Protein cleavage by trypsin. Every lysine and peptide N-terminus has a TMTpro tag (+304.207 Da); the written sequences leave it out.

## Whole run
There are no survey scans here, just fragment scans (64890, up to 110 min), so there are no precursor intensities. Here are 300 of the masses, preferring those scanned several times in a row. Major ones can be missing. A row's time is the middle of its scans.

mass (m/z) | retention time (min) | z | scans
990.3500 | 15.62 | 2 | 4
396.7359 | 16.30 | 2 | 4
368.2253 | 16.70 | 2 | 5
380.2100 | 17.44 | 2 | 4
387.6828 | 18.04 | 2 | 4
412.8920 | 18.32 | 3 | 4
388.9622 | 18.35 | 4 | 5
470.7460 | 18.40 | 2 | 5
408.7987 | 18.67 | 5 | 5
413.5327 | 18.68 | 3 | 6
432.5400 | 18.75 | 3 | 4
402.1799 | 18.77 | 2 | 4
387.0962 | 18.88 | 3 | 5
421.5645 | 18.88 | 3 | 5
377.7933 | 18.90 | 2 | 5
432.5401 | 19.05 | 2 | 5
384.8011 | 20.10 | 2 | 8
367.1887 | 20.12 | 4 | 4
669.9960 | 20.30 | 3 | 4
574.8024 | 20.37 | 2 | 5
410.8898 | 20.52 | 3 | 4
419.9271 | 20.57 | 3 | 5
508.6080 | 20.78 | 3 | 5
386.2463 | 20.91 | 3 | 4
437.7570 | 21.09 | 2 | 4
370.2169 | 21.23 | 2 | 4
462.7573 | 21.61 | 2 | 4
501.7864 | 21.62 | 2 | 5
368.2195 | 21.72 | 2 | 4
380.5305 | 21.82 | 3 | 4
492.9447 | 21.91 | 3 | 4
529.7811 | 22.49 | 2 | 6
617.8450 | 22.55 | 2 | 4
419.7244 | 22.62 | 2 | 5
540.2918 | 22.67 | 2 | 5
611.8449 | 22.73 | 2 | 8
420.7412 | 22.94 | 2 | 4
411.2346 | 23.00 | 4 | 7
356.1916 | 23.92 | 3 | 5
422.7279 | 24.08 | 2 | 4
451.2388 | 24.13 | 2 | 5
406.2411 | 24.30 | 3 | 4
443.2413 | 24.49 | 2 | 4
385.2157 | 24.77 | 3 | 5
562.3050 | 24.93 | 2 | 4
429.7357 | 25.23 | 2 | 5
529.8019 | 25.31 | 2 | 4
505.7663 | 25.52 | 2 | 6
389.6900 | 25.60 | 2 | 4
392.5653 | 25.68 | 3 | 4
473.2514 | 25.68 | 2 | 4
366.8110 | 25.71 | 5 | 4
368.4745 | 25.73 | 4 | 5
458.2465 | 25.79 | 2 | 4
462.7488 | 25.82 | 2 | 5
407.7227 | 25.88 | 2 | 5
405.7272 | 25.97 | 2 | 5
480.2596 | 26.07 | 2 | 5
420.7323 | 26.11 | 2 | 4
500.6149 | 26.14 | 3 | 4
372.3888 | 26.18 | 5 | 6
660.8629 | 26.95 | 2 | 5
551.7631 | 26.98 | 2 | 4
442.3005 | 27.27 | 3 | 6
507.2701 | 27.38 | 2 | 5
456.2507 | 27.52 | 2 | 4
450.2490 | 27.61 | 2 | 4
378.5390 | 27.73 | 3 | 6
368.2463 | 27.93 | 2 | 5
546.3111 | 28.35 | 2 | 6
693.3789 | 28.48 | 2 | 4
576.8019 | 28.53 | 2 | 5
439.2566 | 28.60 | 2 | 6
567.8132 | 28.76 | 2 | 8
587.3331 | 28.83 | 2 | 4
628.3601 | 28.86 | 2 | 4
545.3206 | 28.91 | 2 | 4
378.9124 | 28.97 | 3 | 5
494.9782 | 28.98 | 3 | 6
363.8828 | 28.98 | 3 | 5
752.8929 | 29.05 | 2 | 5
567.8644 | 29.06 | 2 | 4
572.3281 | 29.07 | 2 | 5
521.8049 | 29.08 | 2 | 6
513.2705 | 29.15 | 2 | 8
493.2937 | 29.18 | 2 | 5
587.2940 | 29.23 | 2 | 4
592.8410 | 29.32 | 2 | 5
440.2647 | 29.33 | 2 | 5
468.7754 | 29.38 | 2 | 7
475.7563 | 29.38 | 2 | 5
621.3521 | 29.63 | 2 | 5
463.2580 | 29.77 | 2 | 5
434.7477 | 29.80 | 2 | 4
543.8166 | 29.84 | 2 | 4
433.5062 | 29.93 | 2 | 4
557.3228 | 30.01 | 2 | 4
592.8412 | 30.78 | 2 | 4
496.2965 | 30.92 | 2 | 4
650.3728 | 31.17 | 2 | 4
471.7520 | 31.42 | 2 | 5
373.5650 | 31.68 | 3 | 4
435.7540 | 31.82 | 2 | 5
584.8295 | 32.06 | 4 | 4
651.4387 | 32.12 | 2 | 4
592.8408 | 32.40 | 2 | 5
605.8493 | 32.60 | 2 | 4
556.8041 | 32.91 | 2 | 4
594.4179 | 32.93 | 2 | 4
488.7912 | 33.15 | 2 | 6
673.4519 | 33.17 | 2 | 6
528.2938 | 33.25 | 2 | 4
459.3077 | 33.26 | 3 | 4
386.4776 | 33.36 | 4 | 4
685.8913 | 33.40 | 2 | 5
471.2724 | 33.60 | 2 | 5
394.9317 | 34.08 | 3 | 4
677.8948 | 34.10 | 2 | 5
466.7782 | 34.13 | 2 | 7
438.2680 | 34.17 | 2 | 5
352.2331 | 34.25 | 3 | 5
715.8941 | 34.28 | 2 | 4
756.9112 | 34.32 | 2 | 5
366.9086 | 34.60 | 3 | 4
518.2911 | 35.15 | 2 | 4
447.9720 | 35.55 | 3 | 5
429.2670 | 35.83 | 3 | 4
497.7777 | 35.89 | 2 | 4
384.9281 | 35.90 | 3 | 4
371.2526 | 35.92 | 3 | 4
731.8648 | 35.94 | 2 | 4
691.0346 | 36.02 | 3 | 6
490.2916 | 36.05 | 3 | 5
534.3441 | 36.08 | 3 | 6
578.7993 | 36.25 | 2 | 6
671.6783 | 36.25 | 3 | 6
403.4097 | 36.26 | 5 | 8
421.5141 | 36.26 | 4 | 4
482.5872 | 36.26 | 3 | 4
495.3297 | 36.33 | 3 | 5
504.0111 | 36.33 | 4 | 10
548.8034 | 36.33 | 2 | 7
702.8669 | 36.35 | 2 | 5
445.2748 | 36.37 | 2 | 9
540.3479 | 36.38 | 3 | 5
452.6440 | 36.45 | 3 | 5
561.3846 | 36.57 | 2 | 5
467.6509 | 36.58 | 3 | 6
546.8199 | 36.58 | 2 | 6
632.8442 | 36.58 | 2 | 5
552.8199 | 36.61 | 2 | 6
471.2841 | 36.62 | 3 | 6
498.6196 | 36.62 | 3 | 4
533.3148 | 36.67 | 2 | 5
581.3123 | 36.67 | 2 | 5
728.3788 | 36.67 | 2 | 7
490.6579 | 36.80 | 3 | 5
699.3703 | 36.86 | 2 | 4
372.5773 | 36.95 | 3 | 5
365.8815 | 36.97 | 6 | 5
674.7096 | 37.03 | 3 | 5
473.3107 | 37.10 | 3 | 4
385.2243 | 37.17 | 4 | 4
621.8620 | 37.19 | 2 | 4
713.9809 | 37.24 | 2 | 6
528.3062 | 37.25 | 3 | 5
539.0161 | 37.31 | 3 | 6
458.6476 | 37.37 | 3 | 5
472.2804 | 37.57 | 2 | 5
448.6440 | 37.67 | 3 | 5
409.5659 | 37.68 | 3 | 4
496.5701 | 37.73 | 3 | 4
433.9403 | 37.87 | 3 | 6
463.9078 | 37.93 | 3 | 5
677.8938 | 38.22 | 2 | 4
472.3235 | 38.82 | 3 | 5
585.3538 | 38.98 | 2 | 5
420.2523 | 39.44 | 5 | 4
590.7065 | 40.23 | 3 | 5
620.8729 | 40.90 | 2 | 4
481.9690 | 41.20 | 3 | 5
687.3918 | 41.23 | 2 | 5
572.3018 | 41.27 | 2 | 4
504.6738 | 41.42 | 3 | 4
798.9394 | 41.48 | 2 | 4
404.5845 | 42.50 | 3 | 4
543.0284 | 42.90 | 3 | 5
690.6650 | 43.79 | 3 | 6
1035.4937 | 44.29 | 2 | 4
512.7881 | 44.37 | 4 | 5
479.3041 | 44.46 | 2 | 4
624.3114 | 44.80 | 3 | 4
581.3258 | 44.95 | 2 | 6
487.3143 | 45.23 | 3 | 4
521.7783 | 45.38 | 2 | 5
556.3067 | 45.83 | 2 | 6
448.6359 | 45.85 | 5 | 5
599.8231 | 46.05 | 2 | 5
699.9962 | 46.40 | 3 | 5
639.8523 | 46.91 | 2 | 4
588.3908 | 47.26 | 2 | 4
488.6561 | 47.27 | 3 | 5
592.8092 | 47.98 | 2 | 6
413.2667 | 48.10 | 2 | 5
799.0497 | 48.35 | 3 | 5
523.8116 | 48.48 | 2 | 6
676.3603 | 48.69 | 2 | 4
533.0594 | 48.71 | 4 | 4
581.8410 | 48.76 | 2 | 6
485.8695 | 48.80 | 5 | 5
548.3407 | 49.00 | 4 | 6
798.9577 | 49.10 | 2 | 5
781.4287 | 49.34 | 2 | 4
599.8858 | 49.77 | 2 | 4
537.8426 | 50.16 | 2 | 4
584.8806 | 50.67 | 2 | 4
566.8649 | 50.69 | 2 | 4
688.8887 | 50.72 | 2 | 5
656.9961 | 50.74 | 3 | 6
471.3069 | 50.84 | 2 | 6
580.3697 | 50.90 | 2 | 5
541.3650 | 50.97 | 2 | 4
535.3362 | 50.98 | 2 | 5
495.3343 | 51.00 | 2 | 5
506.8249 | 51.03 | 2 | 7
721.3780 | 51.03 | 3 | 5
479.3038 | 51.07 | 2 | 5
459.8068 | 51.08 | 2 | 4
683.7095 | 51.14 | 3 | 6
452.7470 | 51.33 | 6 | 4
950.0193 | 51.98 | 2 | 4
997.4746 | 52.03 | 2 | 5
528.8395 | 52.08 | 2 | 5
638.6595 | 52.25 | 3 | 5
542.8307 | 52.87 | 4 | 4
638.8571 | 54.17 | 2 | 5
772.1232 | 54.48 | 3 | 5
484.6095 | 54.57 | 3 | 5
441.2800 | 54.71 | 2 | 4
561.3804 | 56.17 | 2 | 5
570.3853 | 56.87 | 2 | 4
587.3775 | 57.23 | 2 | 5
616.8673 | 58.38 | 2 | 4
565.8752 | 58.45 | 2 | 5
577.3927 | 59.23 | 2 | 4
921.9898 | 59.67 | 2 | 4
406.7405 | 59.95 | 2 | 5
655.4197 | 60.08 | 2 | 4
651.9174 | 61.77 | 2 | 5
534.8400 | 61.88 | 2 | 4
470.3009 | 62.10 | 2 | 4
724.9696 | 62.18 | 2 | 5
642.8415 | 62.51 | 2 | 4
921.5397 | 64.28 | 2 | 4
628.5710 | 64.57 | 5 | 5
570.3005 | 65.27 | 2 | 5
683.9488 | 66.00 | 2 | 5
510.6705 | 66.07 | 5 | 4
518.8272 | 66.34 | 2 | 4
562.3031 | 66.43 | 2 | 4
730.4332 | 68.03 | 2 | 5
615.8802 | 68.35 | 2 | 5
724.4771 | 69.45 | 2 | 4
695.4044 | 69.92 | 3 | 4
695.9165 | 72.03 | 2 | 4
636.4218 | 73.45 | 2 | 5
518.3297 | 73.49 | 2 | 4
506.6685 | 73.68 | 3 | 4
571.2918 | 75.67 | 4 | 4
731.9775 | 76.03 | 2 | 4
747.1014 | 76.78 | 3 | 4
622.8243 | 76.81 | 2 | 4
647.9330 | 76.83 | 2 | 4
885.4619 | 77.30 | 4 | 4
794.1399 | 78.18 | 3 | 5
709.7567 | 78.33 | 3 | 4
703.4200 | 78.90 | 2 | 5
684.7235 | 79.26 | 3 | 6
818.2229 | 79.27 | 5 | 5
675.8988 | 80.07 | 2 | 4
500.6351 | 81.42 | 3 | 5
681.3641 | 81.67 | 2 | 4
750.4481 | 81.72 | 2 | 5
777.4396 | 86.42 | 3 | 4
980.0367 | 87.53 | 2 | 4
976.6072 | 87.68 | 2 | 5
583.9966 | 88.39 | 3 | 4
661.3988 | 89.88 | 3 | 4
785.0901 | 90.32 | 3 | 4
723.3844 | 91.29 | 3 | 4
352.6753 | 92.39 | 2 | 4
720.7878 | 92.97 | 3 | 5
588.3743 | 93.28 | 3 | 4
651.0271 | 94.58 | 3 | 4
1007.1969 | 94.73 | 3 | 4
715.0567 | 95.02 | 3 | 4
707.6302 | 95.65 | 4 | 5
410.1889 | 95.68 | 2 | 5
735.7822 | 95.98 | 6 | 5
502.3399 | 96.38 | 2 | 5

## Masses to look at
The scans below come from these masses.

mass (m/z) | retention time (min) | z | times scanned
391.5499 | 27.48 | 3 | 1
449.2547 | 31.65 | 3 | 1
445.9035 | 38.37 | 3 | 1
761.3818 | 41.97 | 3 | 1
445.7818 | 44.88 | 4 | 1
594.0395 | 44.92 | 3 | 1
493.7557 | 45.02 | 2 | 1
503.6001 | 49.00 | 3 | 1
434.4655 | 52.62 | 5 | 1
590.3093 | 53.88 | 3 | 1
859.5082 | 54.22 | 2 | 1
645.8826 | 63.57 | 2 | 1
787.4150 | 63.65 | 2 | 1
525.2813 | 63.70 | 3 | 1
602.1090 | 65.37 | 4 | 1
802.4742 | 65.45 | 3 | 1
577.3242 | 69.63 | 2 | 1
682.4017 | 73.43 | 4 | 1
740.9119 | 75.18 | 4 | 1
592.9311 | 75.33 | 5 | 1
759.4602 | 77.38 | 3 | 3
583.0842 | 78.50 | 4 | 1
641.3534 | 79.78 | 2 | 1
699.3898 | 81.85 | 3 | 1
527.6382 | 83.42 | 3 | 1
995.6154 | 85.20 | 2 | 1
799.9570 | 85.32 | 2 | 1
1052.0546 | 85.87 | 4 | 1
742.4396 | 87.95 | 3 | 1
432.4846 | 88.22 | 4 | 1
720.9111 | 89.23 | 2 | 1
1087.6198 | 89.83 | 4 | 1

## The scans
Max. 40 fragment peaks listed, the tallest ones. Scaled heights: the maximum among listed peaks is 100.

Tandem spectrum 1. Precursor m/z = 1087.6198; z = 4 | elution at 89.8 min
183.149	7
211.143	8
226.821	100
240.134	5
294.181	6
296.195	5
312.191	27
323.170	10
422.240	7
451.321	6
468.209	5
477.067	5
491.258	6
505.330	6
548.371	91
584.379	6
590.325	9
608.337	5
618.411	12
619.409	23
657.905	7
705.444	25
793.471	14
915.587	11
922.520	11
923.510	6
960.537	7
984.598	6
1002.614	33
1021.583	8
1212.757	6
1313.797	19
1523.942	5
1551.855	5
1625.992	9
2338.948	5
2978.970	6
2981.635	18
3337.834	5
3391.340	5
Assignments: [(451.32, "y1 +K"), (548.37, "y2 +P"), (619.41, "y3 +A"), (793.47, "y5 +SS"), (922.52, "y6 +E"), (1021.58, "y7 +V"), (505.33, "b2 +TV"), (618.41, "b3 +I"), (705.44, "b4 +S"), (915.59, "b6 +PL"), (1002.61, "b7 +S"), (1212.76, "b9 +PL"), (1313.80, "b10 +T"), (1523.94, "b12 +PL"), (984.60, "b7-H2O"), (183.15, "int. PL-CO"), (211.14, "int. PL"), (240.13, "int. APA"), (294.18, "int. PLT-H2O"), (296.20, "int. PVV"), (312.19, "int. PLT")]
Top candidate: TVISPLSPLTPLTPAPAATVPTESAPVVAATAVESSAPK, probability 0.90

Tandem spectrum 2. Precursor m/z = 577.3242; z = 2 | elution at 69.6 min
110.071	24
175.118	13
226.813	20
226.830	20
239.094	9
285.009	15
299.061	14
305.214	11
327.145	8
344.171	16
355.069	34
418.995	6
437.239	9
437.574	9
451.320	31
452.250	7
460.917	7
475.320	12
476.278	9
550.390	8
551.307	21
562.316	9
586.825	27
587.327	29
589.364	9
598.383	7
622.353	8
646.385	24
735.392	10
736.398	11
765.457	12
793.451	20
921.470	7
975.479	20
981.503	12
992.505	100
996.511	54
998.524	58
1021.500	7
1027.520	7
Assignments: [(175.12, "y1 +R"), (735.39, "y6"), (476.28, "b2 +NG"), (589.36, "b3 +L"), (646.39, "b4 +G"), (793.45, "b5 +F"), (344.17, "y2-NH3"), (765.46, "a5"), (305.21, "intact tag")]
Top candidate: NGLGFWR, probability 0.90

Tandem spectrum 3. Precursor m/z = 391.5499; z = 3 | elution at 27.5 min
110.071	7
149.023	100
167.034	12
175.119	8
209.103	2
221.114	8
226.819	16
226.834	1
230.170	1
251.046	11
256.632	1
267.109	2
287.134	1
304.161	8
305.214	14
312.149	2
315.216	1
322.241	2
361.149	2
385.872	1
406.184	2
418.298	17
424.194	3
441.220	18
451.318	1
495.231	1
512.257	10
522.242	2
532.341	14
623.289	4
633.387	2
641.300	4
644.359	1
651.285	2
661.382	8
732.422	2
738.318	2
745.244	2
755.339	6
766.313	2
Assignments: [(175.12, "y1 +R"), (304.16, "y2 +E"), (441.22, "y3 +H"), (221.11, "y3++"), (512.26, "y4 +A"), (256.63, "y4++"), (641.30, "y5 +E"), (755.34, "y6 +N"), (418.30, "b1 +L"), (532.34, "b2 +N"), (661.38, "b3 +E"), (732.42, "b4 +A"), (287.13, "y2-NH3"), (424.19, "y3-NH3"), (495.23, "y4-NH3"), (623.29, "y5-H2O"), (312.15, "y5-H2O++"), (738.32, "y6-NH3"), (644.36, "b3-NH3"), (633.39, "a3"), (385.87, "prec-NH3+++"), (209.10, "int. AH"), (267.11, "int. HE"), (110.07, "imm(H)"), (305.21, "intact tag")]
Top candidate: LNEAHER, probability 0.99

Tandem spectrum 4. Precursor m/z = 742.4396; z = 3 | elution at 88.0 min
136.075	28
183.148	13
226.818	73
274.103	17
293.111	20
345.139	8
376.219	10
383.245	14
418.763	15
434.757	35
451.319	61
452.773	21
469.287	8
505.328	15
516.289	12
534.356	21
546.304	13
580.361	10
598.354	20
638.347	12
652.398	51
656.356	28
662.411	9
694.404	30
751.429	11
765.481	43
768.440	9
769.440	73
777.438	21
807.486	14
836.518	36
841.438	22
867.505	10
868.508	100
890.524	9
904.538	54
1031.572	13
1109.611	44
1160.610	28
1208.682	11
Assignments: [(451.32, "y1 +K"), (580.36, "y2 +E"), (694.40, "y3 +N"), (807.49, "y4 +L"), (904.54, "y5 +P"), (452.77, "y5++"), (505.33, "b2 +SL"), (652.40, "b3 +F"), (765.48, "b4 +L"), (836.52, "b5 +A"), (1109.61, "b8 +TGD"), (1208.68, "b9 +V"), (274.10, "int. TGD"), (345.14, "int. ATGD")]
Top candidate: SLFLATGDVLPLNEK, probability 0.99

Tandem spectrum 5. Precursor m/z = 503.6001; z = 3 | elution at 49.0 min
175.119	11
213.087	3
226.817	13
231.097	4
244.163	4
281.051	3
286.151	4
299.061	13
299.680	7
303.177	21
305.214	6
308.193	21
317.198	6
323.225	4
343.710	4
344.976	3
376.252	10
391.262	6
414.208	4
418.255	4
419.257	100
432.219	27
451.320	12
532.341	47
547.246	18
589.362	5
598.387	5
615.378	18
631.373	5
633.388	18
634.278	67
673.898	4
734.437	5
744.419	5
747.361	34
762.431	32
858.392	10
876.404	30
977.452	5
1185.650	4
Assignments: [(175.12, "y1 +R"), (303.18, "y2 +Q"), (432.22, "y3 +E"), (547.25, "y4 +D"), (634.28, "y5 +S"), (747.36, "y6 +L"), (876.40, "y7 +E"), (977.45, "y8 +T"), (419.26, "b1 +N"), (532.34, "b2 +I"), (633.39, "b3 +T"), (762.43, "b4 +E"), (286.15, "y2-NH3"), (414.21, "y3-H2O"), (858.39, "y7-H2O"), (615.38, "b3-H2O"), (744.42, "b4-H2O"), (391.26, "a1"), (734.44, "a4"), (213.09, "int. TE-H2O"), (231.10, "int. TE"), (305.21, "intact tag")]
Top candidate: NITELSDEQR, probability 0.99

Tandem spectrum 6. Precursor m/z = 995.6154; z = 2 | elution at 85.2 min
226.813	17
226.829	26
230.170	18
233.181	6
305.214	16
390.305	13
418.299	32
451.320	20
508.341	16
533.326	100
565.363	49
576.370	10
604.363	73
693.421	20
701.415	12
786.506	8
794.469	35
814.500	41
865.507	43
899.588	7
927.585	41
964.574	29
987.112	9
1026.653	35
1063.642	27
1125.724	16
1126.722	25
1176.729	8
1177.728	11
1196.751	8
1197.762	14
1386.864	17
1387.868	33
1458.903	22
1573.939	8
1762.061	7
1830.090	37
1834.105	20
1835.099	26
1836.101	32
Assignments: [(451.32, "y1 +K"), (508.34, "y2 +G"), (565.36, "y3 +G"), (693.42, "y4 +Q"), (794.47, "y5 +T"), (865.51, "y6 +A"), (964.57, "y7 +V"), (1063.64, "y8 +V"), (1176.73, "y9 +I"), (1386.86, "y11 +PL"), (418.30, "b1 +L"), (533.33, "b2 +D"), (604.36, "b3 +A"), (701.42, "b4 +P"), (814.50, "b5 +L"), (927.59, "b6 +I"), (1026.65, "b7 +V"), (1125.72, "b8 +V"), (1196.75, "b9 +A"), (390.31, "a1"), (576.37, "a3"), (786.51, "a5"), (899.59, "a6"), (305.21, "intact tag"), (1177.73, "y9 isotope")]
Top candidate: LDAPLIVVATQGGK, probability 0.99

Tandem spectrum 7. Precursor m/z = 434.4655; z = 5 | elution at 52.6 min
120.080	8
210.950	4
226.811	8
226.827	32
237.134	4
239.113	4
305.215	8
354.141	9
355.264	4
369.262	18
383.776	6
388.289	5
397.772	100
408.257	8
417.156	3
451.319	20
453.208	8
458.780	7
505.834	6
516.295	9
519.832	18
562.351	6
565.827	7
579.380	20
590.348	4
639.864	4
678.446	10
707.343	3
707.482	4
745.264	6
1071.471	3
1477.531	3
Assignments: [(451.32, "y1 +K"), (579.38, "y2 +Q"), (678.45, "y3 +V"), (408.26, "y4++ +H"), (458.78, "y5++ +T"), (516.30, "y6++ +D"), (565.83, "y7++ +V"), (369.26, "b1++ +K"), (397.77, "b2++ +G"), (519.83, "b4++ +PF"), (562.35, "y2-NH3"), (237.13, "int. HV"), (239.11, "int. TH"), (354.14, "int. DTH"), (453.21, "int. VDTH"), (120.08, "imm(F)"), (305.22, "intact tag")]
Top candidate: KGPFVDTHVQK, probability 0.99

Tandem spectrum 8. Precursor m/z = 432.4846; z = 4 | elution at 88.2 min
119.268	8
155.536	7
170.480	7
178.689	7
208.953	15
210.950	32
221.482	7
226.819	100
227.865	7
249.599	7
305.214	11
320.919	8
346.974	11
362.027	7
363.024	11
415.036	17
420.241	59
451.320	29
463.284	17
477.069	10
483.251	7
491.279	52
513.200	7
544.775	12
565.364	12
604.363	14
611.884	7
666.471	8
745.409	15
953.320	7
Assignments: no assignments
Top candidate: no reliable match

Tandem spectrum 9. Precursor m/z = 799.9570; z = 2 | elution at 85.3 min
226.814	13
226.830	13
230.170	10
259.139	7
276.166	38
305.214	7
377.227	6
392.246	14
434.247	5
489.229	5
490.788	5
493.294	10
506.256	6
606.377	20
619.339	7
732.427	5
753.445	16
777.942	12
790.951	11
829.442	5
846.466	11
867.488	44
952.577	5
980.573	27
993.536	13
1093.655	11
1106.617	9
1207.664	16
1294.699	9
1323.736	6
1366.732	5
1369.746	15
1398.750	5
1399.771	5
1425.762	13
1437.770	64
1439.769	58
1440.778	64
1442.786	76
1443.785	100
Assignments: [(276.17, "y2 +TR"), (506.26, "y4 +TE"), (619.34, "y5 +I"), (732.43, "y6 +I"), (846.47, "y7 +N"), (993.54, "y8 +F"), (1106.62, "y9 +L"), (1207.66, "y10 +T"), (392.25, "b1 +S"), (493.29, "b2 +T"), (606.38, "b3 +L"), (753.45, "b4 +F"), (867.49, "b5 +N"), (980.57, "b6 +I"), (1093.66, "b7 +I"), (1323.74, "b9 +TE"), (259.14, "y2-NH3"), (489.23, "y4-NH3"), (829.44, "y7-NH3"), (952.58, "a6"), (790.95, "prec-H2O++"), (305.21, "intact tag")]
Top candidate: STLFNIITETR, probability 0.99

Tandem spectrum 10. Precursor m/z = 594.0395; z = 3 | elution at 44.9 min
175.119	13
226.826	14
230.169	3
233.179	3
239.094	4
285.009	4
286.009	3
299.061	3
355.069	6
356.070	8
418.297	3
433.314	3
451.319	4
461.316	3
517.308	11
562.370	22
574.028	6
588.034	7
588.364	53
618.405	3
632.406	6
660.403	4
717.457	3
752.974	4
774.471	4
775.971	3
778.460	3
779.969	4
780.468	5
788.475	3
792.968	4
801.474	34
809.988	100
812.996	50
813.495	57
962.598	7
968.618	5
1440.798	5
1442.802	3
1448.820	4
Assignments: [(175.12, "y1 +R"), (517.31, "y5"), (660.40, "y9++"), (461.32, "b1 +R"), (632.41, "b5++"), (717.46, "b7++ +LG"), (752.97, "b8++ +A"), (433.31, "a1"), (588.03, "prec-H2O+++"), (588.36, "prec-NH3+++")]
Top candidate: RKLQELGATR, probability 0.98

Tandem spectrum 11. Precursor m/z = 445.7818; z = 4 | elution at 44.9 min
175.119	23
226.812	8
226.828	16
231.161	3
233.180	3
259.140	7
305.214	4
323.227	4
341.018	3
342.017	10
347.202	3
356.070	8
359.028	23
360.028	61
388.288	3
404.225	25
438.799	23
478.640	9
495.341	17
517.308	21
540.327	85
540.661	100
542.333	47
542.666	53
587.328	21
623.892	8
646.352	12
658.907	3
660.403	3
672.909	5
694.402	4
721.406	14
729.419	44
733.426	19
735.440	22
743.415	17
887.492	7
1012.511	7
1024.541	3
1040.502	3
The same neutral mass as scan 10, in a different charge state and at about the same time. Recurring here: that scan's y1, y5 and y9++.
Assignments: [(175.12, "y1 +R"), (347.20, "y3 +AT"), (404.23, "y4 +G"), (517.31, "y5 +L"), (646.35, "y6 +E"), (887.49, "y8 +LQ"), (660.40, "y9++ +K"), (231.16, "b1++ +R"), (478.64, "b7+++"), (259.14, "y2-NH3"), (438.80, "b2-NH3++"), (495.34, "b3-NH3++"), (623.89, "b5-NH3++"), (305.21, "intact tag")]
Top candidate: RKLQELGATR, probability 0.99

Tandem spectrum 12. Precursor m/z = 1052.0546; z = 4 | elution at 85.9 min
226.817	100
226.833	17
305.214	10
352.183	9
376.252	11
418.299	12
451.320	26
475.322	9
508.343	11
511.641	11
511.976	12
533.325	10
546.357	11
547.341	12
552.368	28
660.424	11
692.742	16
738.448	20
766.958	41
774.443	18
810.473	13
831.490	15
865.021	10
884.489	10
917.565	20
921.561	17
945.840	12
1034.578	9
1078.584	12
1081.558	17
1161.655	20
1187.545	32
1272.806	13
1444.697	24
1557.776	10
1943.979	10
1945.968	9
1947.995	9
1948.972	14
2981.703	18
Assignments: [(451.32, "y1 +K"), (552.37, "y2 +T"), (738.45, "y3 +W"), (1081.56, "y7"), (766.96, "b8++"), (511.64, "b8+++"), (865.02, "b10++ +PV"), (921.56, "b11++ +L"), (692.74, "b13+++ +YA"), (774.44, "b15+++ +MN"), (945.84, "b20+++"), (305.21, "intact tag"), (511.98, "b8+++ isotope")]
Top candidate: EMHLLTAKPVLYAMNVNDADFAAGGNDWTK, probability 0.90

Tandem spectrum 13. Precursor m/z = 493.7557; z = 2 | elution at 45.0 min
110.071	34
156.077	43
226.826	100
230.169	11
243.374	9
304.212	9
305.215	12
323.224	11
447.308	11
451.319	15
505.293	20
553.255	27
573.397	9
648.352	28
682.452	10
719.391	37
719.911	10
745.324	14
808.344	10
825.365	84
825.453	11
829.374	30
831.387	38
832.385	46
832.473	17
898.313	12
Assignments: no assignments
Top candidate: no peptide assigned

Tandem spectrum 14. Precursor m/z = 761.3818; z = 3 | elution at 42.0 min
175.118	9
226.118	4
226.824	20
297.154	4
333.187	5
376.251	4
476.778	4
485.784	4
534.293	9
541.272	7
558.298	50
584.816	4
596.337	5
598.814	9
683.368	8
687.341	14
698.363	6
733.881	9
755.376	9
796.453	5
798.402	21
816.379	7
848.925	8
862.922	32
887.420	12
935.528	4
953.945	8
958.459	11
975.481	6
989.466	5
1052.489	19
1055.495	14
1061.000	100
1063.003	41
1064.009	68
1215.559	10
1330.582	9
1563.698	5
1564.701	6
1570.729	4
Assignments: [(175.12, "y1 +R"), (333.19, "y3 +AS"), (558.30, "y5 +PQ"), (687.34, "y6 +E"), (816.38, "y7 +E"), (887.42, "y8 +A"), (958.46, "y9 +A"), (1215.56, "y11 +EQ"), (1330.58, "y12 +D"), (953.95, "y17++"), (376.25, "b1 +A"), (596.34, "b3 +GY"), (683.37, "b4 +S"), (796.45, "b5 +L"), (476.78, "b6++ +R"), (534.29, "b7++ +D"), (598.81, "b8++ +E"), (698.36, "b10++ +QA"), (733.88, "b11++ +A"), (798.40, "b12++ +E"), (862.92, "b13++ +E"), (975.48, "b15++ +PQ"), (541.27, "y5-NH3"), (935.53, "b6-NH3"), (755.38, "prec-H2O+++"), (226.12, "int. PQ"), (297.15, "int. PQA")]
Top candidate: AGYSLRDEQAAEEPQASR, probability 0.99

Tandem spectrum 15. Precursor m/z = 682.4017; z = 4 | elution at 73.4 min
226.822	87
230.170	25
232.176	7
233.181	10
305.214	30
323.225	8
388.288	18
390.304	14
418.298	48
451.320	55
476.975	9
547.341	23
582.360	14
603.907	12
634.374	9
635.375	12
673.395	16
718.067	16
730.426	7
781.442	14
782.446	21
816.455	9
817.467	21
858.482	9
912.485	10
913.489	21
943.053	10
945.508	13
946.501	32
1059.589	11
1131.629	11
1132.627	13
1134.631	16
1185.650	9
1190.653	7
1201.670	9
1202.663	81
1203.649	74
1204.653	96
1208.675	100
Assignments: no assignments
Top candidate: unidentified

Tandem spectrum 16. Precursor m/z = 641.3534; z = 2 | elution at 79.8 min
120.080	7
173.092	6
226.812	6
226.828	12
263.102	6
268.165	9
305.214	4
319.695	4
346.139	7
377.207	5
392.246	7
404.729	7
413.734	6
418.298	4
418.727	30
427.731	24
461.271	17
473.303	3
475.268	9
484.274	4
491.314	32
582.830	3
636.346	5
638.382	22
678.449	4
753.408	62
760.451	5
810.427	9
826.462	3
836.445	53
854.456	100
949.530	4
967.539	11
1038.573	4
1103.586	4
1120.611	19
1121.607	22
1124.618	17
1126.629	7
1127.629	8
Assignments: no assignments
Top candidate: no confident match

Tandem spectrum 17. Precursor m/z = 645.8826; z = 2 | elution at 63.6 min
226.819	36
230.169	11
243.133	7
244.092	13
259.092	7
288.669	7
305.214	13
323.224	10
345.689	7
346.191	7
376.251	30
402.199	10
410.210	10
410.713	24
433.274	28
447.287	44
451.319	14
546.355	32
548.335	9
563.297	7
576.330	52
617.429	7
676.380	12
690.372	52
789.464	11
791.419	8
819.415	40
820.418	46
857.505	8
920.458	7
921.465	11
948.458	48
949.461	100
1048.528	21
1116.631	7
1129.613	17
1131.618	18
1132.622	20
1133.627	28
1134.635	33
Assignments: [(857.51, "y7"), (563.30, "b2 +EE"), (676.38, "b3 +I"), (789.46, "b4 +I"), (305.21, "intact tag")]
Top candidate: EEIIVIDR, probability 0.90

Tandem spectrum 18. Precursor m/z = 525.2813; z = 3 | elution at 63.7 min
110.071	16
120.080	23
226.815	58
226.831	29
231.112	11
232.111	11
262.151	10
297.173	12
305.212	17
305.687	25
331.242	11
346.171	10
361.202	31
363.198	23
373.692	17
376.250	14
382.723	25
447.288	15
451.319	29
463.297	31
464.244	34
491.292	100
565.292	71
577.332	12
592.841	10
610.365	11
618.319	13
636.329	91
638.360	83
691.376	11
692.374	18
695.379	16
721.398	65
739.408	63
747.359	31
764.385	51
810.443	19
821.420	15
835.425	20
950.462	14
Assignments: [(262.15, "y2 +SR"), (363.20, "y3 +T"), (464.24, "y4 +T"), (565.29, "y5 +T"), (636.33, "y6 +A"), (764.39, "y7 +Q"), (835.43, "y8 +A"), (491.29, "b1 +W"), (638.36, "b2 +F"), (739.41, "b3 +T"), (810.44, "b4 +A"), (346.17, "y3-NH3"), (618.32, "y6-H2O"), (747.36, "y7-NH3"), (373.69, "y7-H2O++"), (721.40, "b3-H2O"), (463.30, "a1"), (610.37, "a2"), (120.08, "imm(F)"), (305.21, "intact tag")]
Top candidate: WFTAQATTTSR, probability 0.99

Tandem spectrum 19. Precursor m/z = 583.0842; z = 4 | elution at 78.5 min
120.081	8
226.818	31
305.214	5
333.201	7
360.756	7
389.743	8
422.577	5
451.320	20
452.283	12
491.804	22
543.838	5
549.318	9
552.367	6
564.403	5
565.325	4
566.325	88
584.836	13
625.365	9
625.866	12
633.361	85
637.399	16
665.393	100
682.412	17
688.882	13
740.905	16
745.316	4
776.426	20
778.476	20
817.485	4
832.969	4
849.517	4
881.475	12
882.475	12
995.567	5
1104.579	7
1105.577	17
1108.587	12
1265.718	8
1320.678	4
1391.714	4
Assignments: [(451.32, "y1 +K"), (564.40, "y2 +I"), (360.76, "y3++ +R"), (491.80, "y5++ +FD"), (549.32, "y6++ +D"), (584.84, "y7++ +A"), (1265.72, "y8 +P"), (633.36, "y8++"), (422.58, "y8+++"), (740.91, "y10++ +SQ"), (776.43, "y11++ +A"), (832.97, "y12++ +L"), (452.28, "b1 +F"), (566.33, "b2 +N"), (665.39, "b3 +V"), (778.48, "b4 +L"), (849.52, "b5 +A"), (688.88, "y9-NH3++"), (637.40, "a3"), (120.08, "imm(F)"), (305.21, "intact tag")]
Top candidate: FNVLASQPADFDRIK, probability 0.99

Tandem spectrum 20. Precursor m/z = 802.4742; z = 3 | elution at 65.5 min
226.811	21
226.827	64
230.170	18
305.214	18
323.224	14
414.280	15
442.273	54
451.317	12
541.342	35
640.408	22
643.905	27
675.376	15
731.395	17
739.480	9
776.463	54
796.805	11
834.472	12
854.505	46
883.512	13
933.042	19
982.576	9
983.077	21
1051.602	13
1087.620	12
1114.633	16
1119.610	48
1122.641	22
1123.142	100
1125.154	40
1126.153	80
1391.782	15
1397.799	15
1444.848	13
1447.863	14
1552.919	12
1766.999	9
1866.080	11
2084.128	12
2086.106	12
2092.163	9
Assignments: [(675.38, "y6"), (1119.61, "y10"), (776.46, "y11++ +K"), (883.51, "y13++ +VD"), (933.04, "y14++ +V"), (982.58, "y15++ +V"), (442.27, "b1 +H"), (541.34, "b2 +V"), (640.41, "b3 +V"), (739.48, "b4 +V"), (854.51, "b5 +D"), (643.91, "b6++ +K"), (414.28, "a1"), (796.81, "prec-NH3+++"), (305.21, "intact tag")]
Top candidate: HVVVDKPFTVTLSQAR, probability 0.90

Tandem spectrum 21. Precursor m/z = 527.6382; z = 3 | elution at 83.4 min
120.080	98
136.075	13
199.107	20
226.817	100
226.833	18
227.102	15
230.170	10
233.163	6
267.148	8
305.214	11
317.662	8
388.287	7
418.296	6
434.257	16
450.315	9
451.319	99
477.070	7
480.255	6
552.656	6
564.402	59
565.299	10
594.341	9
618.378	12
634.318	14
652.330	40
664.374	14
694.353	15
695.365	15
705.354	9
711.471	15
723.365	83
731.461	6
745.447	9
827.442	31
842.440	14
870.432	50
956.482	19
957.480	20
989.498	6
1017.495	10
Assignments: [(451.32, "y1 +K"), (564.40, "y2 +I"), (711.47, "y3 +F"), (434.26, "b1 +E"), (565.30, "b2 +M"), (652.33, "b3 +S"), (723.37, "b4 +A"), (870.43, "b5 +F"), (1017.50, "b6 +F"), (634.32, "b3-H2O"), (705.35, "b4-H2O"), (842.44, "a5"), (120.08, "imm(F)"), (305.21, "intact tag")]
Top candidate: EMSAFFIK, probability 0.99

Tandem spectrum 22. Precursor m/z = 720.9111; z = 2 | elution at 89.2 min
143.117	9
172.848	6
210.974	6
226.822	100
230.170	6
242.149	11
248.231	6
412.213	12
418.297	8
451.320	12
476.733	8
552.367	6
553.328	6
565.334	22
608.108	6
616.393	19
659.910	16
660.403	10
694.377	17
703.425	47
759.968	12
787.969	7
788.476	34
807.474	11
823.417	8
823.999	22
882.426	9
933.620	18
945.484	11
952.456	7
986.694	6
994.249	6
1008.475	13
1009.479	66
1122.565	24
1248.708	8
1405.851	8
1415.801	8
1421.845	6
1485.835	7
Assignments: no assignments
Top candidate: no confident match

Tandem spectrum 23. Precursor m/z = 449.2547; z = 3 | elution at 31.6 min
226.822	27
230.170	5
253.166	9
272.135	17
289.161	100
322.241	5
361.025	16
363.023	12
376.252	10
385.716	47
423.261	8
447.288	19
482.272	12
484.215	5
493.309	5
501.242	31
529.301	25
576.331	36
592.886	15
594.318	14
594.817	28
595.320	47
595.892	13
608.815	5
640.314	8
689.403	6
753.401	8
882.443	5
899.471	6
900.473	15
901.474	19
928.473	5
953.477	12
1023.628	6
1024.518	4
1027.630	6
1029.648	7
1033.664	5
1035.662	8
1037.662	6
Assignments: [(289.16, "y2 +NR"), (501.24, "y4 +PD"), (385.72, "y6++ +IR"), (899.47, "y7 +E"), (376.25, "b1 +A"), (447.29, "b2 +A"), (576.33, "b3 +E"), (423.26, "b5++ +IR"), (529.30, "b7++ +PD"), (272.14, "y2-NH3"), (484.22, "y4-NH3"), (640.31, "y5-NH3"), (753.40, "y6-NH3"), (882.44, "y7-NH3"), (953.48, "y8-NH3"), (482.27, "int. IRPD")]
Top candidate: AAEIRPDNR, probability 0.99

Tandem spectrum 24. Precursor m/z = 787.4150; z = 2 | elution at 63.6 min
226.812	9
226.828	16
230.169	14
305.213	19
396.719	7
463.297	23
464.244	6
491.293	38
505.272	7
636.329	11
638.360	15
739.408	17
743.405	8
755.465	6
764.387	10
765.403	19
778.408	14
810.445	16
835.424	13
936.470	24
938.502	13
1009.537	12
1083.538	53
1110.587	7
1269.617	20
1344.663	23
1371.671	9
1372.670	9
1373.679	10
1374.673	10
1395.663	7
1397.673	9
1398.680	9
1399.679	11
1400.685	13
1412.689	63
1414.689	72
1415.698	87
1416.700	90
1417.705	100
The same neutral mass as scan 18, in a different charge state and at about the same time. The peaks in common include that scan's b1, b2, b3, b4, y4, y6, y7 and y8.
Assignments: [(464.24, "y4"), (636.33, "y6 +AT"), (764.39, "y7 +Q"), (835.42, "y8 +A"), (936.47, "y9 +T"), (1083.54, "y10 +F"), (491.29, "b1 +W"), (638.36, "b2 +F"), (739.41, "b3 +T"), (810.45, "b4 +A"), (938.50, "b5 +Q"), (1009.54, "b6 +A"), (1110.59, "b7 +T"), (463.30, "a1"), (778.41, "prec-H2O++"), (305.21, "intact tag")]
Top candidate: WFTAQATTTSR, probability 0.99

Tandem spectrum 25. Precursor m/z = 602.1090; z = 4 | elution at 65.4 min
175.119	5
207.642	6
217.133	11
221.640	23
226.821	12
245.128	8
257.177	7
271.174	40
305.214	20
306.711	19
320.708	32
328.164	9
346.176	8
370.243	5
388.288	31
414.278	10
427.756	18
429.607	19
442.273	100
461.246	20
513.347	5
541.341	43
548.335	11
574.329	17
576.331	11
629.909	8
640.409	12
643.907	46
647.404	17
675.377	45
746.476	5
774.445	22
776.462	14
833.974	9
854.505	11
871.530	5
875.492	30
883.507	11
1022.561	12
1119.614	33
The same neutral mass as scan 20, at another charge and at about the same time. Shared peaks include that scan's b2, b3, b5, b6++, y6, y10, y11++ and y13++.
Assignments: [(175.12, "y1 +R"), (461.25, "y4 +SQA"), (574.33, "y5 +L"), (675.38, "y6 +T"), (774.45, "y7 +V"), (875.49, "y8 +T"), (1022.56, "y9 +F"), (1119.61, "y10 +P"), (776.46, "y11++ +K"), (833.97, "y12++ +D"), (883.51, "y13++ +V"), (442.27, "b1 +H"), (221.64, "b1++"), (541.34, "b2 +V"), (271.17, "b2++"), (640.41, "b3 +V"), (320.71, "b3++"), (370.24, "b4++ +V"), (854.51, "b5 +D"), (427.76, "b5++"), (643.91, "b6++ +K"), (429.61, "b6+++"), (414.28, "a1"), (513.35, "a2"), (217.13, "int. PF-CO"), (245.13, "int. PF"), (328.16, "int. PFT-H2O"), (346.18, "int. PFT"), (548.34, "int. DK"), (647.40, "int. VDK"), (746.48, "int. VVDK"), (305.21, "intact tag")]
Top candidate: HVVVDKPFTVTLSQAR, probability 0.99

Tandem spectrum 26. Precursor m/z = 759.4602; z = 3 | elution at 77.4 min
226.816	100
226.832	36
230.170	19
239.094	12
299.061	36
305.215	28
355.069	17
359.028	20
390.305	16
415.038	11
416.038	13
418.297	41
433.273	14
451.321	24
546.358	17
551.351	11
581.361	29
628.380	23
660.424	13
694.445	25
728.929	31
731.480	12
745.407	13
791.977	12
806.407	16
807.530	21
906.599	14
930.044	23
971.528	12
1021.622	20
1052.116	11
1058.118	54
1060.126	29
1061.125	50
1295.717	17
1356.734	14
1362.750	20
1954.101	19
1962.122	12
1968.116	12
Assignments: [(451.32, "y1 +K"), (628.38, "y5++"), (930.04, "y10++"), (418.30, "b1 +L"), (581.36, "b2 +Y"), (694.45, "b3 +L"), (807.53, "b4 +I"), (906.60, "b5 +V"), (1021.62, "b6 +D"), (791.98, "b8++ +KE"), (390.31, "a1"), (305.22, "intact tag")]
Top candidate: LYLIVDKENEK, probability 0.99

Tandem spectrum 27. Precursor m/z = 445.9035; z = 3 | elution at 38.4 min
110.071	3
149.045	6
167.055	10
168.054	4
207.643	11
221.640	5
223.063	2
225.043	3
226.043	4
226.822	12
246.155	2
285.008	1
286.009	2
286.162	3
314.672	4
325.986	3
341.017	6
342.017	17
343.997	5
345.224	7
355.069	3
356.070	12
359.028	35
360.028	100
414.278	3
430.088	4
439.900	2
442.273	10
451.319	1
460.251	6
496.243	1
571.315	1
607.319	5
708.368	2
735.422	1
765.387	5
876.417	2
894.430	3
Assignments: [(246.16, "y2 +AR"), (345.22, "y3 +V"), (460.25, "y4 +D"), (607.32, "y5 +F"), (708.37, "y6 +T"), (765.39, "y7 +G"), (894.43, "y8 +Q[+0.9840]"), (442.27, "b1 +H"), (221.64, "b1++"), (571.32, "b2 +Q[+0.9840]"), (286.16, "b2++"), (314.67, "b3++ +G"), (496.24, "b6++ +TFD"), (876.42, "y8-H2O"), (414.28, "a1"), (439.90, "prec-H2O+++"), (110.07, "imm(H)")]
Top candidate: HQ[+0.9840]GTFDVAR, probability 0.99

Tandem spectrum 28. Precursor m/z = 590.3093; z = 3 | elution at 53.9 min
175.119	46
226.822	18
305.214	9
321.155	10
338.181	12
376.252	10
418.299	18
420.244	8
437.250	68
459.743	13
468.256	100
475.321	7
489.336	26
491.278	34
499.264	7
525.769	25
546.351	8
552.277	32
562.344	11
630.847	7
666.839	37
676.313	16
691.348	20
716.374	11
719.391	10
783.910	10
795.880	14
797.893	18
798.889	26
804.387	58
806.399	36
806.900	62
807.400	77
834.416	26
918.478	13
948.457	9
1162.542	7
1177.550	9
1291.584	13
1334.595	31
Assignments: [(175.12, "y1 +R"), (338.18, "y2 +Y"), (437.25, "y3 +V"), (552.28, "y4 +D"), (468.26, "y7++ +NLR"), (525.77, "y8++ +D"), (676.31, "y11++ +GDE"), (418.30, "b1 +I"), (475.32, "b2 +G"), (719.39, "b4 +DE"), (834.42, "b5 +D"), (948.46, "b6 +N"), (666.84, "b9++ +LRD"), (716.37, "b10++ +V"), (321.16, "y2-NH3"), (691.35, "y5-NH3"), (918.48, "y7-NH3"), (459.74, "y7-NH3++"), (1162.54, "y9-NH3"), (1334.60, "y11-NH3"), (499.26, "int. DNLR"), (305.21, "intact tag")]
Top candidate: IGDEDNLRDVYR, probability 0.99

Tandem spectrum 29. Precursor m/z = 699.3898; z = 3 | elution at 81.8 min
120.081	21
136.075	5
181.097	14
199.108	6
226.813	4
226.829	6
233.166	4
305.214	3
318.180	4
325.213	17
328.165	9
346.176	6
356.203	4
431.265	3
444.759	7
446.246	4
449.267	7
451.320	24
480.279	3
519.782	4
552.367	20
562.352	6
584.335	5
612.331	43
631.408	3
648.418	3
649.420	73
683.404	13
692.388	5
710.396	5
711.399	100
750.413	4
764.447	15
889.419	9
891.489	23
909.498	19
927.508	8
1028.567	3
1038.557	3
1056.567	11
Assignments: [(451.32, "y1 +K"), (552.37, "y2 +T"), (649.42, "y3 +P"), (325.21, "y3++"), (764.45, "y4 +D"), (927.51, "y5 +Y"), (449.27, "b2 +GS"), (612.33, "b3 +Y"), (711.40, "b4 +V"), (909.50, "b6 +PT"), (1056.57, "b7 +F"), (631.41, "y3-H2O"), (891.49, "b6-H2O"), (1038.56, "b7-H2O"), (584.34, "a3"), (683.40, "a4"), (1028.57, "a7"), (181.10, "int. PT-H2O"), (199.11, "int. PT"), (328.17, "int. PTF-H2O"), (346.18, "int. PTF"), (120.08, "imm(F)"), (136.08, "imm(Y)"), (305.21, "intact tag")]
Top candidate: GSYVPTFIYDPTK, probability 0.99

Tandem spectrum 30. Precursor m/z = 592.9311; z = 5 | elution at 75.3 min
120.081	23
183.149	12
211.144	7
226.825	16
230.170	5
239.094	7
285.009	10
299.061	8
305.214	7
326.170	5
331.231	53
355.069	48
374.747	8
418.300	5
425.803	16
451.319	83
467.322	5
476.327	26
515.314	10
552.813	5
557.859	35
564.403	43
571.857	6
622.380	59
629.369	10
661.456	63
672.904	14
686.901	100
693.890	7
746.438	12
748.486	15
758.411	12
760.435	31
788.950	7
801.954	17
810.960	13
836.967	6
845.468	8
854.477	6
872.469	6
Assignments: [(451.32, "y1 +K"), (552.81, "y7++"), (515.31, "b3++ +EKY"), (571.86, "b4++ +I"), (629.37, "b5++ +D"), (693.89, "b6++ +E"), (758.41, "b7++ +E"), (872.47, "b9++ +VE"), (305.21, "intact tag")]
Top candidate: EKYIDEEVEIPLDEAQK, probability 0.99

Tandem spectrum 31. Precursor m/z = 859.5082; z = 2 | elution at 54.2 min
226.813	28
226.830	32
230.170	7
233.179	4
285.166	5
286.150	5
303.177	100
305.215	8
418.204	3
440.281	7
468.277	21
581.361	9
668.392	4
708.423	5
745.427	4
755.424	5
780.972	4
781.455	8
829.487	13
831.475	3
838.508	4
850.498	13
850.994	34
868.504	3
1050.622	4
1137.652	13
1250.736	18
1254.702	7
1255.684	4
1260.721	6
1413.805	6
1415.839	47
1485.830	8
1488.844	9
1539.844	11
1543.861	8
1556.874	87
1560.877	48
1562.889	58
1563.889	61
Assignments: [(303.18, "y2 +QR"), (418.20, "y3 +D"), (850.50, "y4 +K"), (1050.62, "y6 +SL"), (1137.65, "y7 +S"), (1250.74, "y8 +I"), (468.28, "b1 +Y"), (581.36, "b2 +I"), (668.39, "b3 +S"), (755.42, "b4 +S"), (868.50, "b5 +L"), (1415.84, "b7 +KD"), (708.42, "b7++"), (285.17, "y2-H2O"), (286.15, "y2-NH3"), (440.28, "a1"), (850.99, "prec-NH3++"), (305.22, "intact tag")]
Top candidate: YISSLKDQR, probability 0.99

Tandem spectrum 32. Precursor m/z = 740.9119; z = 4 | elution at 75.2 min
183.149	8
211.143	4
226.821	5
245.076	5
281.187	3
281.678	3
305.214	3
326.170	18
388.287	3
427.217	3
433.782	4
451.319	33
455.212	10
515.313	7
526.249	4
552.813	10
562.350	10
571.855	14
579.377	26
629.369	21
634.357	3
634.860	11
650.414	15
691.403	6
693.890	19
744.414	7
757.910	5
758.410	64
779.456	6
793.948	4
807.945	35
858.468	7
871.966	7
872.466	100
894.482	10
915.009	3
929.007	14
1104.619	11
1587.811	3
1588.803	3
The same neutral mass as scan 30, at another charge and at about the same time. Shared peaks include that scan's b3++, b4++, b5++, b6++, b7++, b9++, y1 and y7++.
Assignments: [(451.32, "y1 +K"), (579.38, "y2 +Q"), (650.41, "y3 +A"), (779.46, "y4 +E"), (894.48, "y5 +D"), (1104.62, "y7 +PL"), (552.81, "y7++"), (433.78, "b2++ +EK"), (515.31, "b3++ +Y"), (571.86, "b4++ +I"), (629.37, "b5++ +D"), (693.89, "b6++ +E"), (758.41, "b7++ +E"), (807.95, "b8++ +V"), (872.47, "b9++ +E"), (929.01, "b10++ +I"), (562.35, "y2-NH3"), (281.68, "y2-NH3++"), (183.15, "int. IP-CO"), (211.14, "int. IP"), (245.08, "int. DE"), (326.17, "int. PLD"), (455.21, "int. PLDE"), (526.25, "int. PLDEA"), (305.21, "intact tag")]
Top candidate: EKYIDEEVEIPLDEAQK, probability 0.99

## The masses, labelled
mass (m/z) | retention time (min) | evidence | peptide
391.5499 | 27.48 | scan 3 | LNEAHER
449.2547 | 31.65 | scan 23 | AAEIRPDNR
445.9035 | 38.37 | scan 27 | HQ[+0.9840]GTFDVAR
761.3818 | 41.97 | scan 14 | AGYSLRDEQAAEEPQASR
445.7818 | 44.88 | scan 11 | RKLQELGATR
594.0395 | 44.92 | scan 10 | RKLQELGATR
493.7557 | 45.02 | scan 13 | unknown
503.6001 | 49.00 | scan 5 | NITELSDEQR
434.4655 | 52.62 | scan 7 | KGPFVDTHVQK
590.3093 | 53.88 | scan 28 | IGDEDNLRDVYR
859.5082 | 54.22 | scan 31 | YISSLKDQR
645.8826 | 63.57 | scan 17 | EEIIVIDR
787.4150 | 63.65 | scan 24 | WFTAQATTTSR
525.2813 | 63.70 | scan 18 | WFTAQATTTSR
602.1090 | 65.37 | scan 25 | HVVVDKPFTVTLSQAR
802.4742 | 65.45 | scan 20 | HVVVDKPFTVTLSQAR
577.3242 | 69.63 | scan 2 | NGLGFWR
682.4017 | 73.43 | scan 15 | unknown
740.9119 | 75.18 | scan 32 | EKYIDEEVEIPLDEAQK
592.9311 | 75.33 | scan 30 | EKYIDEEVEIPLDEAQK
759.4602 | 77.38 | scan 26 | LYLIVDKENEK
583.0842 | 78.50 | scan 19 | FNVLASQPADFDRIK
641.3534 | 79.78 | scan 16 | unknown
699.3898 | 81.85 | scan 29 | GSYVPTFIYDPTK
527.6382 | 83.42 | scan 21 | EMSAFFIK
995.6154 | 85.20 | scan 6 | LDAPLIVVATQGGK
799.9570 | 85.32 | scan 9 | STLFNIITETR
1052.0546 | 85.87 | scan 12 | EMHLLTAKPVLYAMNVNDADFAAGGNDWTK
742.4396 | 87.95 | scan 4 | SLFLATGDVLPLNEK
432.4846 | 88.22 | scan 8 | unknown
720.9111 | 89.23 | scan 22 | unknown
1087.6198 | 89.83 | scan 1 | TVISPLSPLTPLTPAPAATVPTESAPVVAATAVESSAPK